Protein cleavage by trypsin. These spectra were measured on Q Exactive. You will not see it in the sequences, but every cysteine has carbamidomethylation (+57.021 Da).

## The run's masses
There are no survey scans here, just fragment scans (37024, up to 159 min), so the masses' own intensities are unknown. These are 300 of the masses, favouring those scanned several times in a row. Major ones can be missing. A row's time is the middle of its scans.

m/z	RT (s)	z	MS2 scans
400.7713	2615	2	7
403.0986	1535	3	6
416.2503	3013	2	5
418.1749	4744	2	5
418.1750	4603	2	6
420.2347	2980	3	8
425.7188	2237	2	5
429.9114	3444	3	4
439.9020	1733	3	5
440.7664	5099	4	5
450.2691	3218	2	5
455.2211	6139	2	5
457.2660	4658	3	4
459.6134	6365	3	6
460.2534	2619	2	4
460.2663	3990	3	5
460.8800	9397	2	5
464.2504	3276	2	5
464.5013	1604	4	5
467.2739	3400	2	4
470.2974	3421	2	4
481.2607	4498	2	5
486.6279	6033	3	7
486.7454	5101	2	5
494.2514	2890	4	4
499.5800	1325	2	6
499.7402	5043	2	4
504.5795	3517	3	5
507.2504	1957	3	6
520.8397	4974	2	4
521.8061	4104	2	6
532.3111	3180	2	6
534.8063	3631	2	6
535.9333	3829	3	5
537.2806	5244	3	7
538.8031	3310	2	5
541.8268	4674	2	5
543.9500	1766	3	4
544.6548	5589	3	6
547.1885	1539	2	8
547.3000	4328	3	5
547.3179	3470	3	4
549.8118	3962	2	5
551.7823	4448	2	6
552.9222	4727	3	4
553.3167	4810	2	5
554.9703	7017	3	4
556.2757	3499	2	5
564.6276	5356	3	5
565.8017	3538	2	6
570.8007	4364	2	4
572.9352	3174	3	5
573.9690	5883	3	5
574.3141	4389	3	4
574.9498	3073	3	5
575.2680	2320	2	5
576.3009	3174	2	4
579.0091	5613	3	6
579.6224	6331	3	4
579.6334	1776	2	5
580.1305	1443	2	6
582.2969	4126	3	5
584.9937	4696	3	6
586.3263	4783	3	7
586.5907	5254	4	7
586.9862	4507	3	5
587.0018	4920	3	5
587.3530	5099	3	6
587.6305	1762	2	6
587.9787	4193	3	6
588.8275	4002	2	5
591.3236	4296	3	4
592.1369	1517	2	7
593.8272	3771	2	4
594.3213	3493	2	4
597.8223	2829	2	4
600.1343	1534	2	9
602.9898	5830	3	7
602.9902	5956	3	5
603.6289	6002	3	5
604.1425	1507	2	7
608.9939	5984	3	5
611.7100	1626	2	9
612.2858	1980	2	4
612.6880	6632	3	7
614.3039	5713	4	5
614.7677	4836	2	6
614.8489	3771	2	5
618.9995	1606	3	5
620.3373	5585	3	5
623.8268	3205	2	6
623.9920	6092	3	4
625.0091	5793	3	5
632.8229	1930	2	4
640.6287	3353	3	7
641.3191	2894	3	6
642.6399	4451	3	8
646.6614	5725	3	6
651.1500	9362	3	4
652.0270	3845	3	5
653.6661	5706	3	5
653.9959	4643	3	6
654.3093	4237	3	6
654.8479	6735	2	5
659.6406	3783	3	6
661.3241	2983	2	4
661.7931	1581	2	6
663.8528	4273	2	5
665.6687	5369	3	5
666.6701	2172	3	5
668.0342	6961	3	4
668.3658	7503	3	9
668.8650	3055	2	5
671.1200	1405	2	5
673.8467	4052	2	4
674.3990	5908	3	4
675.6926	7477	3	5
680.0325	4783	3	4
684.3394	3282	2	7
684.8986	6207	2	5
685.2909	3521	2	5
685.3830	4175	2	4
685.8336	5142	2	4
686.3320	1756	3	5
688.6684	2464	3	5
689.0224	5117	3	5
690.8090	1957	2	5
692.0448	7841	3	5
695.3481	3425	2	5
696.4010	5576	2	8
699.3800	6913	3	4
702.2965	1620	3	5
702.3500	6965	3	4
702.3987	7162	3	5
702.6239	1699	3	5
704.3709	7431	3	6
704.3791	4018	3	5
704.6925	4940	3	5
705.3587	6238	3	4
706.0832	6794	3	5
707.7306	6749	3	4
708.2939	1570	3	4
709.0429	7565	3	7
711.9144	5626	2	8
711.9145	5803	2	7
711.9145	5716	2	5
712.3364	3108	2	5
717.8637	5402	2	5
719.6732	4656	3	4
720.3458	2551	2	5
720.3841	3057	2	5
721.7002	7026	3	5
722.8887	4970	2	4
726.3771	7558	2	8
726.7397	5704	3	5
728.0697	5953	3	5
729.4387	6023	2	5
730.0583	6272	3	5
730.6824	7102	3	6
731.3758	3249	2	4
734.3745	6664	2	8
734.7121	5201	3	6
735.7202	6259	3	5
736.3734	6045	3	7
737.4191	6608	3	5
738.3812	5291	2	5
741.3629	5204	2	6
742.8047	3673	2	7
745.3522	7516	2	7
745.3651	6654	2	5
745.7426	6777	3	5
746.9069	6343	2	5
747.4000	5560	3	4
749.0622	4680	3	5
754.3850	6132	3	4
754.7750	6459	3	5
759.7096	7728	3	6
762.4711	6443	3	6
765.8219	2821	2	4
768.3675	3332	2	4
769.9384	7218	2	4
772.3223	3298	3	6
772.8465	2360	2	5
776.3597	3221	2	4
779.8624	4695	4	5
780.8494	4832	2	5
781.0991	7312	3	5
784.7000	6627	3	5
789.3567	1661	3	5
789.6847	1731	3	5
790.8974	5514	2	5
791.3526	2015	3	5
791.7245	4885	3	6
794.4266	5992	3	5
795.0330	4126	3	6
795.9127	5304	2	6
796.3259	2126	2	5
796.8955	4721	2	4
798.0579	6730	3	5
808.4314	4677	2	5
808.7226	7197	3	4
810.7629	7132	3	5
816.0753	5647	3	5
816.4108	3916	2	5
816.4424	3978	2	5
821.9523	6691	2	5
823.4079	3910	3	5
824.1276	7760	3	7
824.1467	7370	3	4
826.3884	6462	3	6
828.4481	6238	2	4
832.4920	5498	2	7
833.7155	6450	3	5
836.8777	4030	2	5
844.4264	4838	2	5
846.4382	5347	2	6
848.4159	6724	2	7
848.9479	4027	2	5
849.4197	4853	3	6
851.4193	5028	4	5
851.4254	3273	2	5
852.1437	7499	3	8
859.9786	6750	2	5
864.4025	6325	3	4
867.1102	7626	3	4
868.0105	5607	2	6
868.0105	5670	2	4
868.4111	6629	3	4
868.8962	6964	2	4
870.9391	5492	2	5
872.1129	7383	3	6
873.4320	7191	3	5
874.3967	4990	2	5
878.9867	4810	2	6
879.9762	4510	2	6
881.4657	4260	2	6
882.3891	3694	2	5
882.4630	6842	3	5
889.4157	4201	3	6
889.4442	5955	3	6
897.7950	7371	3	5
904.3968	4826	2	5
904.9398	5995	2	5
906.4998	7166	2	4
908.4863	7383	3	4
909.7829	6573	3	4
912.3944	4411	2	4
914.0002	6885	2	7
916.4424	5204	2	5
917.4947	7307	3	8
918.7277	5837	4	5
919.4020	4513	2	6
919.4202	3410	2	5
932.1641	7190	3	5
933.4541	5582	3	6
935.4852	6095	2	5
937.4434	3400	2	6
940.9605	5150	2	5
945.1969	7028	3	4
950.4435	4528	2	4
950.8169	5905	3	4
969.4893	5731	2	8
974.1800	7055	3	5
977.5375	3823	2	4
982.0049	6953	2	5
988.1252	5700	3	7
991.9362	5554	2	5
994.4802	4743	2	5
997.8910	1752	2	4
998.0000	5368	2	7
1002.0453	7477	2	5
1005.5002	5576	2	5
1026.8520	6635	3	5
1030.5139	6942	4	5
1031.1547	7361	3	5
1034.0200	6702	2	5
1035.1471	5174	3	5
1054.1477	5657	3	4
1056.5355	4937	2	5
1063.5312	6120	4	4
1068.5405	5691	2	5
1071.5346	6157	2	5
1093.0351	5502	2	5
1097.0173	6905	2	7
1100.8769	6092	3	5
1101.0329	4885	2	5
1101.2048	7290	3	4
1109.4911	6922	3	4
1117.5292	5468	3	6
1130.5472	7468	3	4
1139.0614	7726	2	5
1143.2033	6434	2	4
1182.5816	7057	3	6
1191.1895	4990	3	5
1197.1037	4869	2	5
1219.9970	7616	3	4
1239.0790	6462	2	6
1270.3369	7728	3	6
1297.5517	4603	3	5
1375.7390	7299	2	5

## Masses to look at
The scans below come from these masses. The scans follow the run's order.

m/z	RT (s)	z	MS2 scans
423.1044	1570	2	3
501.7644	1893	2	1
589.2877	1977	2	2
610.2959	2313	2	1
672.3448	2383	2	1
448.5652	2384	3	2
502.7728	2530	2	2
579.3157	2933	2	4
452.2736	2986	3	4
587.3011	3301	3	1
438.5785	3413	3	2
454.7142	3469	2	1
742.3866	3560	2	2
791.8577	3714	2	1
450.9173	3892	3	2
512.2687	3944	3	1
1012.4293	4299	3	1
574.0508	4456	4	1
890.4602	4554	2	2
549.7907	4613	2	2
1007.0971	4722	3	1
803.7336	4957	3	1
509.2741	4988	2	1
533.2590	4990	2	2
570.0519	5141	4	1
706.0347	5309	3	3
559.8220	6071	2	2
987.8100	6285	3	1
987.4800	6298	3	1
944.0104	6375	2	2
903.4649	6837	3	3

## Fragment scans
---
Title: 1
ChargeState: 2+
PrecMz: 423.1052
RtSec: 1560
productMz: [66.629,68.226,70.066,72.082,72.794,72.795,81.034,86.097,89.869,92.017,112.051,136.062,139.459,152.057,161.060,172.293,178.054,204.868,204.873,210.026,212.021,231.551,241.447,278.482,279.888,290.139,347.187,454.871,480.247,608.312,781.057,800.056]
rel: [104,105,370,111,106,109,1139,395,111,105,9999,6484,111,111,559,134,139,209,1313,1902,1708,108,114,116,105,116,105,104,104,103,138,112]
Ions assigned: none
First choice: unknown

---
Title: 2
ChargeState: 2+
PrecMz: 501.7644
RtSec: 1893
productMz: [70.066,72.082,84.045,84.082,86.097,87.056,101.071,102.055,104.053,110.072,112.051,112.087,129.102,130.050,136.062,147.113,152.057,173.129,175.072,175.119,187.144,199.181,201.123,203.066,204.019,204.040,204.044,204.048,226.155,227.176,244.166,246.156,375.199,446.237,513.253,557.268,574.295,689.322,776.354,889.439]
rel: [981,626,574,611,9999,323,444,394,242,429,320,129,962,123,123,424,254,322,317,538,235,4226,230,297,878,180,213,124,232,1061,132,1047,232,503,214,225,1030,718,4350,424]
Ions assigned: 86.10 imm(L/I), 776.35 y7, 199.18 a2, 227.18 b2, 246.16 y2, 574.30 y5, 689.32 y6, 84.05 imm(E-H2O), 175.12 y1, 446.24 y4, 101.07 imm(Q), 889.44 y8, 102.06 imm(E), 173.13 int. LS-CO, 175.07 int. SD-CO, 203.07 int. SD, 375.20 y3, 201.12 int. LS, 557.27 y5-NH3, 112.09 imm(R-NH3)
First choice: LLSDQAEAR (prob. 0.99)

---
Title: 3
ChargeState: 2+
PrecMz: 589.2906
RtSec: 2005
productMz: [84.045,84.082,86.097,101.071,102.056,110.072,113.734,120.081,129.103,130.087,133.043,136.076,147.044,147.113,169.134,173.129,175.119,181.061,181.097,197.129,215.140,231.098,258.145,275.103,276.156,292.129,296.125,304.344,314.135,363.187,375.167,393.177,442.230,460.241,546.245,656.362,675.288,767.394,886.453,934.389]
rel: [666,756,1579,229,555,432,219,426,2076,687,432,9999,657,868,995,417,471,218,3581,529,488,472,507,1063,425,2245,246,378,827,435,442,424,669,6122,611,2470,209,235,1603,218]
Ions assigned: 136.08 imm(Y), 460.24 y4, 656.36 y6, 292.13 b2, 129.10 y1-H2O, 886.45 y8, 275.10 b2-NH3, 169.13 int. PV-CO, 147.11 y1, 314.14 int. PSE, 84.08 imm(K-NH3), 130.09 y1-NH3, 442.23 y4-H2O, 84.05 imm(E-H2O), 102.06 imm(E), 197.13 int. PV, 258.15 y2-H2O, 231.10 int. TE, 375.17 b3-H2O, 363.19 y3, 276.16 y2, 393.18 b3, 296.13 int. PSE-H2O, 767.39 y7-H2O, 101.07 imm(Q)
First choice: YQTEPVPSEK (prob. 0.99)

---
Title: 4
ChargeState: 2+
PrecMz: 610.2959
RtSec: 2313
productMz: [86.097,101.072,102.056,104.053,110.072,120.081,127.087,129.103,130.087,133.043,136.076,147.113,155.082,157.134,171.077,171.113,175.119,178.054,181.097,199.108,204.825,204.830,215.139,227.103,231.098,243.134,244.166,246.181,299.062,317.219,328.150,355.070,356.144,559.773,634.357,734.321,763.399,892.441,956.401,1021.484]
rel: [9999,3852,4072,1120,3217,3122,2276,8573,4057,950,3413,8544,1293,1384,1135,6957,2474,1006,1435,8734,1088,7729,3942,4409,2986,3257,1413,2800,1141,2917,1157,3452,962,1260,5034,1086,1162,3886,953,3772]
Ions assigned: 199.11 b2, 129.10 y1-H2O, 147.11 y1, 171.11 a2, 634.36 y6, 227.10 int. PE, 102.06 imm(E), 130.09 y1-NH3, 892.44 y8, 1021.48 y9, 136.08 imm(Y), 317.22 y3, 246.18 y2, 127.09 int. GP-CO, 181.10 b2-H2O, 155.08 int. GP, 559.77 y10++, 763.40 y7, 328.15 b3, 356.14 int. PEE, 956.40 b9-H2O
First choice: TPEEEGPYAVK (prob. 0.99)

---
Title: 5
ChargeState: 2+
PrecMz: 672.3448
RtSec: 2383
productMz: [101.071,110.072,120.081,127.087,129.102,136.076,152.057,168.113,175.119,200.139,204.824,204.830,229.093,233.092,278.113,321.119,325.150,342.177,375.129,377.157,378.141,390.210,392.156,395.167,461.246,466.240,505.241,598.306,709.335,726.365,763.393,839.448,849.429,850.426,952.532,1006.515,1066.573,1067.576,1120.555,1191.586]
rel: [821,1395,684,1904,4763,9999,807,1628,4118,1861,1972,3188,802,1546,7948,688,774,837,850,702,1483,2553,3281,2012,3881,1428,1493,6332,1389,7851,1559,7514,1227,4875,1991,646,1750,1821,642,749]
Ions assigned: 136.08 imm(Y), 278.11 b2, 726.37 y6, 839.45 y7, 598.31 y5, 175.12 y1, 461.25 y4, 392.16 b3, 390.21 y3, 952.53 y8, 1067.58 y9 M+1, 1066.57 y9, 505.24 b4, 110.07 imm(H), 709.34 y6-NH3, 375.13 b3-NH3, 342.18 int. NNL, 101.07 imm(Q), 229.09 int. NN
First choice: YNNLLQHASQR (prob. 0.99)

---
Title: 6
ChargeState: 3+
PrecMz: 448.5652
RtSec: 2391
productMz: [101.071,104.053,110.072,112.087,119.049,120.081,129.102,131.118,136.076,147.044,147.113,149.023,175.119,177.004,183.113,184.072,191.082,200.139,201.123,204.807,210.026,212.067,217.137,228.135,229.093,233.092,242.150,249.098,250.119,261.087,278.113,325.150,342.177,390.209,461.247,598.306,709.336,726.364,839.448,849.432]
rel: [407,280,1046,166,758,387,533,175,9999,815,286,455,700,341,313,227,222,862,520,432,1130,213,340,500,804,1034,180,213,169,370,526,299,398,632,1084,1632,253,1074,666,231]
The same neutral mass as scan 5, in a different charge state and at about the same time. The peaks in common include scan 5's b2, y1, y3, y4, y5, y6 and y7.
Ions assigned: 136.08 imm(Y), 598.31 y5, 461.25 y4, 726.36 y6, 110.07 imm(H), 200.14 int. NL-CO, 229.09 int. NN, 175.12 y1, 839.45 y7, 390.21 y3, 278.11 b2, 228.14 int. NL, 101.07 imm(Q), 342.18 int. NNL, 261.09 b2-NH3, 709.34 y6-NH3, 242.15 int. LQ, 250.12 a2, 112.09 imm(R-NH3)
First choice: YNNLLQHASQR (prob. 0.99)

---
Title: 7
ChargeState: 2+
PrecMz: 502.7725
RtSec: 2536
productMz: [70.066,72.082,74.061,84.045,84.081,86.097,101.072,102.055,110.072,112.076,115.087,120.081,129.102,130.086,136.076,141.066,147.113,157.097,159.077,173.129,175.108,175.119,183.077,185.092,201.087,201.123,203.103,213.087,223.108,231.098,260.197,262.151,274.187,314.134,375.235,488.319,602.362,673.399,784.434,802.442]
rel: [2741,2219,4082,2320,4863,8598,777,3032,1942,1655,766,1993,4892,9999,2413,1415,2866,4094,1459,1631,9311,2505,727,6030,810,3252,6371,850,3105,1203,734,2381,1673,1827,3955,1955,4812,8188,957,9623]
Ions assigned: 802.44 y7, 175.11 a2, 86.10 imm(L/I), 673.40 y6, 203.10 b2, 185.09 b2-H2O, 602.36 y5, 74.06 a1, 375.24 y3, 201.12 int. LS, 102.06 imm(E), 175.12 y1, 262.15 y2, 84.05 imm(E-H2O), 488.32 y4, 314.13 b3-H2O, 173.13 int. LS-CO, 231.10 int. TE, 784.43 y7-H2O, 213.09 int. TE-H2O, 201.09 int. EA, 183.08 int. EA-H2O
First choice: TTEANLLSR (prob. 0.99)

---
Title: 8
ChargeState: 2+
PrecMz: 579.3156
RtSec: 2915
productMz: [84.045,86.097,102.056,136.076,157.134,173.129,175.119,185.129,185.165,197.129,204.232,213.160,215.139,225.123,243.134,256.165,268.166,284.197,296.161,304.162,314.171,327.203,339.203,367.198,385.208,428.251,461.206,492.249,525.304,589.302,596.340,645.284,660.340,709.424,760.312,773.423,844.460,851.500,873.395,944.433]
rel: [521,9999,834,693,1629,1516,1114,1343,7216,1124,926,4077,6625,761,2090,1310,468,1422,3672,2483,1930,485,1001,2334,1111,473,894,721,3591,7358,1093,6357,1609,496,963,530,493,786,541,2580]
Ions assigned: none
First choice: no reliable match
Seems to contain ions of: IVAIDPEDER (2+), giving 175.12 y1, 213.16 b2, 284.20 b3, 304.16 y2, 645.28 y5, 760.31 y6, 873.40 y7, 944.43 y8

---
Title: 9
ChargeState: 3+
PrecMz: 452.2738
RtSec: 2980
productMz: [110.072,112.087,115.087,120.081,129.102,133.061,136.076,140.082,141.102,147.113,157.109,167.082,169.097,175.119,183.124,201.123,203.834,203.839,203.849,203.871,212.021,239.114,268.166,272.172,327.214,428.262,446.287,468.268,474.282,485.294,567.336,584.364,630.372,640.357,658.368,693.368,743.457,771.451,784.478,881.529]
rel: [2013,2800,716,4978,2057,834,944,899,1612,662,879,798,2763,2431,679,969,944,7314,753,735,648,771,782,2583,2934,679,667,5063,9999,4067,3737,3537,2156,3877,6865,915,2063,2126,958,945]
Ions assigned: 474.28 b4, 658.37 b6, 468.27 y4-NH3, 120.08 imm(F), 485.29 y4, 640.36 b6-H2O, 567.34 y5-NH3, 584.36 y5, 327.21 b3, 112.09 imm(R-NH3), 272.17 y2, 175.12 y1, 630.37 a6, 771.45 b7, 743.46 a7, 201.12 int. SI, 784.48 y7, 881.53 y8, 157.11 y1-H2O, 446.29 a4
First choice: RAVFPSIVGRPR (prob. 0.99)

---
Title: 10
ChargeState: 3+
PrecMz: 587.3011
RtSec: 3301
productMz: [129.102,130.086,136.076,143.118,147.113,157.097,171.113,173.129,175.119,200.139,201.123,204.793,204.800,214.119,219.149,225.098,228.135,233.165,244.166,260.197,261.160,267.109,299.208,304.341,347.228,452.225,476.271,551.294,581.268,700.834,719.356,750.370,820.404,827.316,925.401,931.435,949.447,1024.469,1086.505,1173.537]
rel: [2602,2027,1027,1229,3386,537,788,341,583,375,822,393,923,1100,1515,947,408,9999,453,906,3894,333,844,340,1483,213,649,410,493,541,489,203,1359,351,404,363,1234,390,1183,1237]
Ions assigned: 233.17 a2, 261.16 b2, 147.11 y1, 129.10 y1-H2O, 130.09 y1-NH3, 347.23 y3, 820.40 y7, 1173.54 y10, 949.45 y8, 143.12 int. GL-CO, 1086.51 y9, 214.12 int. VGG, 225.10 int. SH, 260.20 y2, 201.12 int. LS, 171.11 int. GL, 476.27 y4, 700.83 y13++, 157.10 int. VG, 719.36 y6, 228.14 int. GGL, 931.44 y8-H2O, 173.13 int. LS-CO, 267.11 int. HE, 750.37 y14++
First choice: IFVGGLSHETNEESLK (prob. 0.99)

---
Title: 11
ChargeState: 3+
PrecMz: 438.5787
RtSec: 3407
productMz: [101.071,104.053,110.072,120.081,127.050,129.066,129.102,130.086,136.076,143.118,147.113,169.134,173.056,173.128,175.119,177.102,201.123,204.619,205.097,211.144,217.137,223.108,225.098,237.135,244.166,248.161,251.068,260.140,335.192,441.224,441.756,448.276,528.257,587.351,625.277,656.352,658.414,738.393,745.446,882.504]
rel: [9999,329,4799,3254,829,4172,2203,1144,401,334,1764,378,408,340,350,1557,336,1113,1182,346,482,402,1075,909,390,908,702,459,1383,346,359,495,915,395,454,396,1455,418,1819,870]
Ions assigned: 101.07 a2, 110.07 imm(H), 129.07 b2, 120.08 imm(F), 129.10 y1-H2O, 745.45 y7, 147.11 y1, 177.10 int. GF-CO, 658.41 y6, 335.19 y3, 205.10 int. GF, 130.09 y1-NH3, 225.10 int. HS, 237.14 int. VH, 248.16 y2, 882.50 y8, 448.28 y4, 441.76 y8++, 441.22 int. GFVH, 211.14 int. PL, 173.13 int. LS-CO, 201.12 int. LS
First choice: GAGFVHSPLLSTK (prob. 0.99)

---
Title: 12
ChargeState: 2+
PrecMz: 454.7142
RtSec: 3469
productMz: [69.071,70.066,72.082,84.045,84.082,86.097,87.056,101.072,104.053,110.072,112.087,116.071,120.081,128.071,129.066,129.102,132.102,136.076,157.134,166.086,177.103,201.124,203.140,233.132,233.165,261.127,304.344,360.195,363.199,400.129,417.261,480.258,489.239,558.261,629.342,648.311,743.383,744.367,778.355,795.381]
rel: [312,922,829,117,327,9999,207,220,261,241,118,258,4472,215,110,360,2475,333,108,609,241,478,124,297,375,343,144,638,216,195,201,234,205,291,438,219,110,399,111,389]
Ions assigned: 86.10 imm(L/I), 132.10 y1, 72.08 imm(V), 360.20 b3, 261.13 b2, 233.13 a2, 104.05 imm(M), 101.07 int. GA-CO, 489.24 b4, 203.14 y2, 84.05 imm(E-H2O), 129.07 int. GA, 743.38 y7-H2O
First choice: M(+15.99)LVECGAL (prob. 0.70)

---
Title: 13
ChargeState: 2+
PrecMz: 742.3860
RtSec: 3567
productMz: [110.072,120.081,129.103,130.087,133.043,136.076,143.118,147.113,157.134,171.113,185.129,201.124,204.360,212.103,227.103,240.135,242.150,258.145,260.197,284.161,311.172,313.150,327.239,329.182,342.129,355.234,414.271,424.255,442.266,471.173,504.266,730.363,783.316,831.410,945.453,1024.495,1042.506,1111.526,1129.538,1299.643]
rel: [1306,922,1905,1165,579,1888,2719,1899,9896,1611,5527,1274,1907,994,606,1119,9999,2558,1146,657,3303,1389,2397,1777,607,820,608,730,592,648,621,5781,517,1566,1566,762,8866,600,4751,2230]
Ions assigned: 242.15 b3, 157.13 a2, 1042.51 y9, 730.36 y6, 185.13 b2, 1129.54 y10, 143.12 int. IG-CO, 258.15 int. GLS, 327.24 a4, 1299.64 y12, 129.10 y1-H2O, 147.11 y1, 171.11 int. IG, 831.41 y7, 945.45 y8, 313.15 int. PNT, 201.12 int. LS, 130.09 y1-NH3, 260.20 y2, 240.14 int. GLS-H2O, 212.10 int. PN, 355.23 b4, 1024.50 y9-H2O, 424.26 b5-H2O, 471.17 int. PEDE, 504.27 y4, 414.27 a5, 342.13 int. PED, 227.10 int. PE, 1111.53 y10-H2O, 442.27 b5
First choice: AIGLSPNTPEDELK (prob. 0.99)

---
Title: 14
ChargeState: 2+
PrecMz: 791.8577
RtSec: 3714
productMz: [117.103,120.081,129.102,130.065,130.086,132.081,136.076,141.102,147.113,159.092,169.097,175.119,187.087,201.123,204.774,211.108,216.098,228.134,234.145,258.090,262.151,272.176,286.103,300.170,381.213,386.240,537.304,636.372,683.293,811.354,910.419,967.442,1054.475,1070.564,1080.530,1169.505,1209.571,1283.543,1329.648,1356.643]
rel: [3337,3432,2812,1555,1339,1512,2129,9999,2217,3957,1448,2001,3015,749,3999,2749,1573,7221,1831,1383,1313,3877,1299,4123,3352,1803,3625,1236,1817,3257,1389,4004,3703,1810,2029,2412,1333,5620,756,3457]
Ions assigned: 1283.54 y11, 300.17 b2, 967.44 y8, 159.09 imm(W), 272.18 a2, 1054.48 y9, 120.08 imm(F), 811.35 y6, 1169.51 y10, 175.12 y1, 683.29 y5, 910.42 y7, 262.15 y2
First choice: LWNDSGVQNCFSR (prob. 0.99)
Likely co-fragmented peptide: VQFENSNEVGVFSK (2+), giving 147.11 y1, 228.13 b2, 234.15 y2, 381.21 y3, 537.30 y5, 636.37 y6, 1080.53 y10, 1209.57 y11, 1356.64 y12

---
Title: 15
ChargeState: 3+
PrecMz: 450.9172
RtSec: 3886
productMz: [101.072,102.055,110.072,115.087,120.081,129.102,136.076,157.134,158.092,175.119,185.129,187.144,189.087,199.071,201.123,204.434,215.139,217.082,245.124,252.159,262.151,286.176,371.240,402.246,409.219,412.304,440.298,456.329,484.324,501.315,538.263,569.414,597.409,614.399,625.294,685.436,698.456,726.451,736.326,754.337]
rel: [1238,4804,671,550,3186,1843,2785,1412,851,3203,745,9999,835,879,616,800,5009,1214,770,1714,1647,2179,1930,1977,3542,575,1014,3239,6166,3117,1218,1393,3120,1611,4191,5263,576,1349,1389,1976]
Ions assigned: 484.32 b4, 102.06 imm(E), 625.29 y5, 409.22 y3, 456.33 a4, 175.12 y1, 120.08 imm(F), 597.41 b5, 754.34 y6, 371.24 b3, 262.15 y2, 569.41 a5, 736.33 y6-H2O, 726.45 b6, 538.26 y4, 158.09 y1-NH3, 245.12 y2-NH3, 698.46 a6
First choice: RLTILESEFSR (prob. 0.99)

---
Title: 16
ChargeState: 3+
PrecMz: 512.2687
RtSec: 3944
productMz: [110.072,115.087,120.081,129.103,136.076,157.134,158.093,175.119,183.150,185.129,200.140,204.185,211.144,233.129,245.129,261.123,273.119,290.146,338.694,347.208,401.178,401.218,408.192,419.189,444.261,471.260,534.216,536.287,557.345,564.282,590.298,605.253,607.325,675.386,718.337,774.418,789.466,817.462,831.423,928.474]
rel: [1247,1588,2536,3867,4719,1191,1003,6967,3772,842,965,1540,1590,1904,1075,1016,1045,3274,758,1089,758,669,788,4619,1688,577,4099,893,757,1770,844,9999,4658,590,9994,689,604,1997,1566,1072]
Ions assigned: 605.25 y5, 718.34 y6, 175.12 y1, 136.08 imm(Y), 607.33 b5, 419.19 y3, 534.22 y4, 183.15 int. PI-CO, 290.15 y2, 120.08 imm(F), 817.46 b7, 233.13 int. PY-CO, 444.26 b4, 211.14 int. PI, 831.42 y7, 157.13 int. IA-CO, 347.21 b3, 245.13 int. FP, 928.47 y8, 273.12 y2-NH3, 261.12 int. PY, 158.09 y1-NH3, 200.14 b2, 536.29 int. KFPY, 590.30 b5-NH3, 185.13 int. IA, 408.19 int. FPY, 401.18 y3-H2O, 789.47 a7, 471.26 int. PYPI
First choice: AKFPYPIIADEDR (prob. 0.98)

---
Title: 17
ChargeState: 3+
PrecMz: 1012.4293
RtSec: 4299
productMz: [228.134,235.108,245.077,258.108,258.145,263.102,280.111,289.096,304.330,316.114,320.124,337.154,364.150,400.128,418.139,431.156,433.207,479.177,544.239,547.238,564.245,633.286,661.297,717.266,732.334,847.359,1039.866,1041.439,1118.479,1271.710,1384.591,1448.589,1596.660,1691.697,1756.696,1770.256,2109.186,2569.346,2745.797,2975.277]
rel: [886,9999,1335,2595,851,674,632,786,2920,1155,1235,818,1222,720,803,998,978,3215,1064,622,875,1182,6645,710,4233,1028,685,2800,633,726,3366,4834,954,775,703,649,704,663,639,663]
Ions assigned: 235.11 b2, 661.30 y5, 1448.59 y12, 732.33 y6, 1384.59 y12-CH4SO, 479.18 b4, 1041.44 y9, 258.11 int. QE, 245.08 int. ED, 320.12 int. DFG, 364.15 b3, 316.11 int. AED, 847.36 y7, 433.21 int. DFGL, 228.13 int. VQ, 564.25 y4, 258.15 y2-H2O, 418.14 int. EQC, 289.10 int. QC, 1691.70 y14-CH4SO, 400.13 int. EQC-H2O, 717.27 int. PYM(+15.99)GHD, 263.10 int. DF
First choice: YAEDFGLVQEQCFPYM(+15.99)GHDAPCQEK (prob. 0.90)

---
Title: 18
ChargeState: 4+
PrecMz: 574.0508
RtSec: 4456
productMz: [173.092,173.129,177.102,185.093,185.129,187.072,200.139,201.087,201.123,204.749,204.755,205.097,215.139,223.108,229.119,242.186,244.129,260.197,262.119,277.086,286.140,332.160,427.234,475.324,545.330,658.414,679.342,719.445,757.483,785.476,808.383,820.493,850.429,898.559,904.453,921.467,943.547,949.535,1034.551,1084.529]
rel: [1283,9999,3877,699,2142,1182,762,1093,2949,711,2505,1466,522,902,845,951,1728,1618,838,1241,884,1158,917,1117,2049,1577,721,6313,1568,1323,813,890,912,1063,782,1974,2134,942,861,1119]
Ions assigned: 719.45 y6, 185.13 b2, 921.47 b8, 332.16 int. PFS, 475.32 y4, 949.54 y8, 820.49 y7, 1034.55 b9, 679.34 b6
First choice: IAEVEHLELYM(+15.99)ETPFSLKK (prob. 0.90)
Likely co-fragmented peptide: GFGEVIGVEIK (2+), giving 205.10 b2, 260.20 y2, 262.12 b3, 545.33 y5, 658.41 y6, 757.48 y7, 943.55 y9

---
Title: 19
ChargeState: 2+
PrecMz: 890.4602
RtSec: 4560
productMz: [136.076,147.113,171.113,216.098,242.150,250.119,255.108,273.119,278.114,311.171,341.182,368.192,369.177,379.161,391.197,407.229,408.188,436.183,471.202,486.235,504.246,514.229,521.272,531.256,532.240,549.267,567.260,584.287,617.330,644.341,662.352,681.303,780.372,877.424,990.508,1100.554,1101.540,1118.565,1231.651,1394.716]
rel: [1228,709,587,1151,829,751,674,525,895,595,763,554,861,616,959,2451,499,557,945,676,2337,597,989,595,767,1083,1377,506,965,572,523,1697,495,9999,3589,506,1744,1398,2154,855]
Ions assigned: 877.42 y7, 990.51 y8, 407.23 y3, 1231.65 y10, 1101.54 y9-NH3, 681.30 y5, 1118.57 y9, 567.26 y4, 136.08 imm(Y), 216.10 int. TN, 549.27 b5, 521.27 a5, 391.20 int. NYL, 471.20 int. PVNC, 278.11 int. NY, 369.18 b4-NH3, 1394.72 y11, 242.15 int. LQ, 532.24 b5-NH3, 250.12 int. NY-CO, 147.11 y1, 255.11 int. GTN-H2O, 379.16 int. TNY, 311.17 int. PVN, 531.26 b5-H2O, 171.11 b2, 644.34 b6-H2O, 436.18 int. GTNY, 368.19 b4-H2O, 273.12 int. GTN, 662.35 b6, 780.37 y6
First choice: LGTNYLQLPVNCPYK (prob. 0.99)

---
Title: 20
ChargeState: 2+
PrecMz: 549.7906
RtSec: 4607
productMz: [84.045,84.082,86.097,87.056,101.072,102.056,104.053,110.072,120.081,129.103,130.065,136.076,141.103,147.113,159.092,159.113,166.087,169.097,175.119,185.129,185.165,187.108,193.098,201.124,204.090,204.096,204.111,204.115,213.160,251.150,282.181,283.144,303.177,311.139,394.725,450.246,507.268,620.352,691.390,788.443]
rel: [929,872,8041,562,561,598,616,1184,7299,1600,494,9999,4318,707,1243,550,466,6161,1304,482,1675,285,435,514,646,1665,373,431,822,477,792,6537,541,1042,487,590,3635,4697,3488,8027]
Ions assigned: 136.08 imm(Y), 86.10 imm(L/I), 788.44 y8, 120.08 imm(F), 283.14 a2, 169.10 int. PA, 620.35 y6, 141.10 int. PA-CO, 507.27 y5, 691.39 y7, 175.12 y1, 311.14 b2, 282.18 int. PAL, 450.25 y4, 303.18 y3, 394.73 y8++, 185.13 int. AL
First choice: YFPALGFGAR (prob. 0.99)

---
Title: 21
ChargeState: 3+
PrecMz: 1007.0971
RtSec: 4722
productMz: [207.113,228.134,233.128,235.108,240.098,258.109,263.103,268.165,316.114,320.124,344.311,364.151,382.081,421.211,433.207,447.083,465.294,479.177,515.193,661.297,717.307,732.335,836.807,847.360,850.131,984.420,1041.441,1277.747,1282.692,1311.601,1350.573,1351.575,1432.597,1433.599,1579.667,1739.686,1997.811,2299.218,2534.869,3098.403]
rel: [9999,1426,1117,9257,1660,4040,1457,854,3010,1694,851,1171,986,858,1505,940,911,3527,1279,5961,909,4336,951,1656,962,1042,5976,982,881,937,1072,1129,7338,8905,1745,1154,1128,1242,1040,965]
Relative to scan 17, this peptide measures about 16.00 Da lighter. Recurring here: scan 17's b2, b3, b4, y5, y6, y7 and y9. Shifted by that mass: scan 17's y12 to 1432.60.
Ions assigned: 207.11 a2, 235.11 b2, 1433.60 y12 M+1, 1432.60 y12, 1041.44 y9, 661.30 y5, 732.34 y6, 258.11 int. QE, 479.18 b4, 316.11 int. AED, 1579.67 y13, 320.12 int. DFG, 240.10 int. QE-H2O, 847.36 y7, 433.21 int. DFGL, 263.10 int. DF, 228.13 int. VQ, 515.19 int. PCQE, 364.15 b3, 1739.69 y14, 984.42 y8
First choice: YAEDFGLVQEQCFPYMGHDAPCQEK (prob. 0.90)

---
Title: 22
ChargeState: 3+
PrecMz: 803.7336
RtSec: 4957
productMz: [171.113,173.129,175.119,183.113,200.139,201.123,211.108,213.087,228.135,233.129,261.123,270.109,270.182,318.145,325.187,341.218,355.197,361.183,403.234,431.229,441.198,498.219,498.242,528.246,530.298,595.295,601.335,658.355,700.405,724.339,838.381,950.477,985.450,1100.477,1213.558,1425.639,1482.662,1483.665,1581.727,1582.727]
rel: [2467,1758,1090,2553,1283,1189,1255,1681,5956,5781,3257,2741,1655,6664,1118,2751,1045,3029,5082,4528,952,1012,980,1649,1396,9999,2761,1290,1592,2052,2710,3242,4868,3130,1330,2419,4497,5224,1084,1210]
Ions assigned: 595.30 y5, 318.15 int. PYG, 228.14 b2, 233.13 int. PY-CO, 1483.67 y13 M+1, 985.45 y8, 431.23 int. PYGI, 1482.66 y13, 261.12 int. PY, 1100.48 y9, 361.18 y3, 601.34 int. PYGIVA, 341.22 int. GIVA, 270.11 int. GPD, 838.38 y7, 171.11 int. GI, 1425.64 y12, 724.34 y6, 213.09 int. PD, 270.18 int. GIV, 528.25 b5-NH3, 530.30 int. PYGIV, 1213.56 y10, 658.36 b6, 200.14 a2, 211.11 b2-NH3, 1582.73 y14 M+1, 325.19 b3, 1581.73 y14, 498.24 y4, 441.20 int. PDLD
First choice: INPYGIVAVGPDLDFNEPHGRE (prob. 0.99)

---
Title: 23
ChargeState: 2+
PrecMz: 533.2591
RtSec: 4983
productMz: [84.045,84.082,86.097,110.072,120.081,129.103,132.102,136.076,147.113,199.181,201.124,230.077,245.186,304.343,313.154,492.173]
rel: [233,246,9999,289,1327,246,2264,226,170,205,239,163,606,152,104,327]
Ions assigned: 86.10 imm(L/I), 132.10 y1, 120.08 imm(F), 245.19 y2, 492.17 b4, 201.12 int. SL, 84.05 imm(E-H2O), 230.08 int. DN
First choice: FDNDESLLL (prob. 0.65)

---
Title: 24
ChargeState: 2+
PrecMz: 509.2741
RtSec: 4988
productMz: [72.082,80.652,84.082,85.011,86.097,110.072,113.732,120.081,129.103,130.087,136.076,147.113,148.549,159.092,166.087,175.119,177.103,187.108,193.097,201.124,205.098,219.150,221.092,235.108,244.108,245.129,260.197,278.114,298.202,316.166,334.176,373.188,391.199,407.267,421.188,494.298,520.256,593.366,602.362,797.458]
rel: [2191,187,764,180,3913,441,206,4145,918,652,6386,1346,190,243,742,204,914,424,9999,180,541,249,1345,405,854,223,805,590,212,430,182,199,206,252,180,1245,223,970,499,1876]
Ions assigned: 193.10 a2, 136.08 imm(Y), 120.08 imm(F), 86.10 imm(L/I), 72.08 imm(V), 797.46 y7, 147.11 y1, 221.09 b2, 494.30 y4, 593.37 y5, 129.10 y1-H2O, 177.10 int. GF-CO, 260.20 y2, 84.08 imm(K-NH3), 130.09 y1-NH3, 278.11 b3, 205.10 int. GF, 316.17 int. FVS-H2O, 187.11 int. VS, 235.11 int. SF, 407.27 y3, 391.20 int. GFVS, 334.18 int. FVS
First choice: GYGFVSFLK (prob. 0.99)

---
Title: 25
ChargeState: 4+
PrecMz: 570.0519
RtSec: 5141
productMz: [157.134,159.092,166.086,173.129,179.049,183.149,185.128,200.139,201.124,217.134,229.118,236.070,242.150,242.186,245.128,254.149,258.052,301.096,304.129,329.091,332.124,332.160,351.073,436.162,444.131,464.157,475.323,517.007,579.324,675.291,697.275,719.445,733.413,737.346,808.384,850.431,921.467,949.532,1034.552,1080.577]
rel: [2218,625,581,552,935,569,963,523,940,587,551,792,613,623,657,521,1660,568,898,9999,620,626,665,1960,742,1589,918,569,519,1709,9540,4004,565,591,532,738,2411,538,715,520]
Against scan 18, the neutral mass is about 16.00 Da lighter. Recurring here: that scan's b2, b8, b9, y4, y6 and y8.
Ions assigned: 719.45 y6, 921.47 b8, 157.13 a2, 185.13 b2, 475.32 y4, 1034.55 b9, 332.16 int. PFS, 949.53 y8, 1080.58 y9
First choice: IAEVEHLELYMETPFSLKK (prob. 0.90)

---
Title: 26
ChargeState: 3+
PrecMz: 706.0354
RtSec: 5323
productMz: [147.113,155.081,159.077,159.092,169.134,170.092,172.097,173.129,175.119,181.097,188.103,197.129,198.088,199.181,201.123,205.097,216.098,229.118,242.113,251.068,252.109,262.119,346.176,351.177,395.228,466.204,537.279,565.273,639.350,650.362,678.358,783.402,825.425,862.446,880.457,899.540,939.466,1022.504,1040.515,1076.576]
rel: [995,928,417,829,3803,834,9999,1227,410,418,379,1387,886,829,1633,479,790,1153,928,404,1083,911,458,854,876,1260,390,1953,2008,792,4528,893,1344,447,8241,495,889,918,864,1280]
Ions assigned: 880.46 y8, 678.36 b6, 169.13 int. PV-CO, 639.35 y5, 565.27 b5, 197.13 int. PV, 825.43 b7, 1076.58 y10, 466.20 b4, 252.11 b2, 147.11 y1, 242.11 int. PGS, 155.08 int. PG, 1022.50 b10-H2O, 262.12 int. FGG, 783.40 y7, 939.47 b9, 198.09 int. GGT-H2O, 395.23 y3, 1040.52 b10, 351.18 b3, 650.36 a6, 216.10 int. GGT, 205.10 int. FG, 346.18 int. PFT, 862.45 y8-H2O, 159.08 int. GT, 537.28 a5
First choice: HNVDVLFGGTPVPGSPFTFK (prob. 0.99)

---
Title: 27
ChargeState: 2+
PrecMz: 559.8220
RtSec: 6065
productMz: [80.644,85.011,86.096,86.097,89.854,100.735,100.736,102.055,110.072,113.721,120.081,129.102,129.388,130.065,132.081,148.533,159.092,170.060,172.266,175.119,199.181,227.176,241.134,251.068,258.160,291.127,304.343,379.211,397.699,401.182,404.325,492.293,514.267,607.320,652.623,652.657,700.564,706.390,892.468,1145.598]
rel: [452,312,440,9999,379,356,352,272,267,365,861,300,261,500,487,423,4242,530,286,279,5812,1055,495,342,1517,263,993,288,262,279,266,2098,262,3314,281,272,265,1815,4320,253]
Ions assigned: 199.18 a2, 892.47 y7, 159.09 imm(W), 607.32 y5, 492.29 y4, 706.39 y6, 227.18 b2, 120.08 imm(F), 86.10 imm(L/I), 379.21 y3, 175.12 y1, 401.18 int. WVD, 514.27 int. IWVD
First choice: LIWVDIFGR (prob. 0.99)

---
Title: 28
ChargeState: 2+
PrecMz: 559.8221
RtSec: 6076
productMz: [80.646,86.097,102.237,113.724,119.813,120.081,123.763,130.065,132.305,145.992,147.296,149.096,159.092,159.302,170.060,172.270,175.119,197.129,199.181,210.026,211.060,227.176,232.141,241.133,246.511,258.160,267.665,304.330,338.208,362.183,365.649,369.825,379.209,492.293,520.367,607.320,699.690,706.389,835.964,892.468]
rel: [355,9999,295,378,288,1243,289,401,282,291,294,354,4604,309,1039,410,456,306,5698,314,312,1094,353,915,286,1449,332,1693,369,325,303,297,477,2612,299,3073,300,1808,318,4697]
Same precursor as scan 27 and at about the same time. The peaks in common include scan 27's b2, y1, y3, y4, y5, y6 and y7.
Ions assigned: 86.10 imm(L/I), 199.18 a2, 892.47 y7, 159.09 imm(W), 607.32 y5, 492.29 y4, 706.39 y6, 120.08 imm(F), 227.18 b2, 379.21 y3, 175.12 y1, 232.14 y2, 362.18 y3-NH3
First choice: LIWVDIFGR (prob. 0.99)

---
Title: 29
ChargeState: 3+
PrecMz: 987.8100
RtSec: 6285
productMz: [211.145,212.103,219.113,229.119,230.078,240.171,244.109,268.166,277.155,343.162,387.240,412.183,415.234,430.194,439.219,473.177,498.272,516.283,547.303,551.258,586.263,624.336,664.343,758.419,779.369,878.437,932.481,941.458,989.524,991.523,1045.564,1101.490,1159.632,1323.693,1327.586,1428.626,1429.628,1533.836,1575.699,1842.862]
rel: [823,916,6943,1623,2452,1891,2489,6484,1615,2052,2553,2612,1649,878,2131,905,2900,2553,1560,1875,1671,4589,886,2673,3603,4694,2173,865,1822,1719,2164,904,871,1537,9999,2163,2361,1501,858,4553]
Ions assigned: 1327.59 y11, 219.11 b2, 268.17 int. IPG, 624.34 y5, 1842.86 y16, 516.28 int. PGLFT, 1429.63 y12 M+1, 1428.63 y12, 439.22 y3, 415.23 int. PGLF, 1101.49 y9, 941.46 y8, 1575.70 y13
First choice: FALGWN(+0.98)DISIPGLFTPECTTDGKYEK selected as M+1 (prob. 0.65); FALGWNDISIPGLFTPECTTDGKYEK selected as M+2 (prob. 0.25)
A deamidated peptide is hard to tell from a heavier isotope of the unmodified one.

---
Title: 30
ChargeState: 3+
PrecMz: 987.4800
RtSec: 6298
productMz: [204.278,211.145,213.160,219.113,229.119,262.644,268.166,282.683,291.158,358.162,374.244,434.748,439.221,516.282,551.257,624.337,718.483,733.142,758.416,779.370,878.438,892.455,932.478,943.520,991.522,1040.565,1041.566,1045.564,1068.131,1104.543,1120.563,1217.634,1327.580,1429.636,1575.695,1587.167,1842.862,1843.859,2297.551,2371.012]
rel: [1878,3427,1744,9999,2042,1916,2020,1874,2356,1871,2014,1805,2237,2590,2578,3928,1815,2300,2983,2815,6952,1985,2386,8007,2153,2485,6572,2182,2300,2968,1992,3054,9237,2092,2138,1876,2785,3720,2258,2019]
Ions assigned: 219.11 b2, 1327.58 y11, 624.34 y5, 1843.86 y16 M+1, 1842.86 y16, 516.28 int. PGLFT, 439.22 y3, 1575.70 y13, 268.17 int. IPG
First choice: FALGWNDISIPGLFTPECTTDGKYEK selected as M+1 (prob. 0.90)

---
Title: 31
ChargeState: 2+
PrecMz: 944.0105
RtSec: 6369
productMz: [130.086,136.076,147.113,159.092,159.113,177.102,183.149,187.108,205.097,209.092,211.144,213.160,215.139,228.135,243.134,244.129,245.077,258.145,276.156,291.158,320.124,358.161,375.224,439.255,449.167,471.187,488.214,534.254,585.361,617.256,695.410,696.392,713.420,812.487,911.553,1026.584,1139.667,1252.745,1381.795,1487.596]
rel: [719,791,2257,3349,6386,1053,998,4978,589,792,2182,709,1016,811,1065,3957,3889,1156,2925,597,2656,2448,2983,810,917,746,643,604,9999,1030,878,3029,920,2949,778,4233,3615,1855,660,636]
Ions assigned: 585.36 y5, 159.11 a2, 187.11 b2, 1026.58 y9, 244.13 b3, 245.08 int. DE, 1139.67 y10, 696.39 y6-NH3, 375.22 y3, 812.49 y7, 276.16 y2, 320.12 int. GFD, 358.16 int. DEL, 147.11 y1, 211.14 int. PI, 1252.75 y11, 258.15 y2-H2O, 243.13 int. EL, 177.10 int. GF-CO, 617.26 b6-H2O, 215.14 int. EL-CO, 183.15 int. PI-CO, 713.42 y6, 449.17 int. GFDE, 695.41 y6-H2O, 228.14 int. VQ, 439.26 int. PIVE, 911.55 y8, 130.09 y1-NH3, 213.16 int. IV, 1381.80 y12, 488.21 b5-H2O, 205.10 int. GF
First choice: SVGFDELLDVVQPIVEK (prob. 0.99)

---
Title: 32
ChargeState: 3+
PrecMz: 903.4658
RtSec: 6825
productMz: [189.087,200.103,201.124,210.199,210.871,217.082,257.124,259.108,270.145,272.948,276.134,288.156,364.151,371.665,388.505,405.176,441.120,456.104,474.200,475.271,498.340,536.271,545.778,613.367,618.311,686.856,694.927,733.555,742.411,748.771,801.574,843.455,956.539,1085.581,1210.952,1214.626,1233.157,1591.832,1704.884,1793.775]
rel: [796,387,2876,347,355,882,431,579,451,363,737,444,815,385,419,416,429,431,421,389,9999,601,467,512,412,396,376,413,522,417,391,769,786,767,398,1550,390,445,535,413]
Ions assigned: 498.34 y4, 201.12 b2, 1214.63 y10, 217.08 int. SE, 364.15 int. SEF, 189.09 int. SE-CO, 956.54 y8, 843.46 y7, 1085.58 y9, 276.13 int. FQ, 1704.88 y14, 742.41 y6, 613.37 y5, 270.15 b3-H2O, 288.16 b3, 257.12 int. QQ, 405.18 int. EFQ, 200.10 int. QA
First choice: SLSEFQQALNTFKEELTEDPIIR (prob. 0.90)

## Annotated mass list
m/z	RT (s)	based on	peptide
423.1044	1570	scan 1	unknown
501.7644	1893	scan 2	LLSDQAEAR
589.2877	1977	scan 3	YQTEPVPSEK
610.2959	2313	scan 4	TPEEEGPYAVK
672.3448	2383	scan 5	YNNLLQHASQR
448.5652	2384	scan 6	YNNLLQHASQR
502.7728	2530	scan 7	TTEANLLSR
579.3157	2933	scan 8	unknown
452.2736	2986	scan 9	RAVFPSIVGRPR
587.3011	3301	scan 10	IFVGGLSHETNEESLK
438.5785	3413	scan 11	GAGFVHSPLLSTK
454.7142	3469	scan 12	M(+15.99)LVECGAL (uncertain)
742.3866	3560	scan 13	AIGLSPNTPEDELK
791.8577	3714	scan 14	LWNDSGVQNCFSR
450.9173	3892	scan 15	RLTILESEFSR
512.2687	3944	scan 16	AKFPYPIIADEDR
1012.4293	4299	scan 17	YAEDFGLVQEQCFPYM(+15.99)GHDAPCQEK
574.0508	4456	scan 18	IAEVEHLELYM(+15.99)ETPFSLKK
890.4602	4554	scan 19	LGTNYLQLPVNCPYK
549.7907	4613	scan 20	YFPALGFGAR
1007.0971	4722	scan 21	YAEDFGLVQEQCFPYMGHDAPCQEK
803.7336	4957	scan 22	INPYGIVAVGPDLDFNEPHGRE
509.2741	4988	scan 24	GYGFVSFLK
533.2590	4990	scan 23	FDNDESLLL (uncertain)
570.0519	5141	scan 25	IAEVEHLELYMETPFSLKK
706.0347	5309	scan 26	HNVDVLFGGTPVPGSPFTFK
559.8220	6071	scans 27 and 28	LIWVDIFGR
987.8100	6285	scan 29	FALGWN(+0.98)DISIPGLFTPECTTDGKYEK selected as M+1 (uncertain)
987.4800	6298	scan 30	FALGWNDISIPGLFTPECTTDGKYEK selected as M+1
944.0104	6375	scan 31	SVGFDELLDVVQPIVEK
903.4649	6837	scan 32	SLSEFQQALNTFKEELTEDPIIR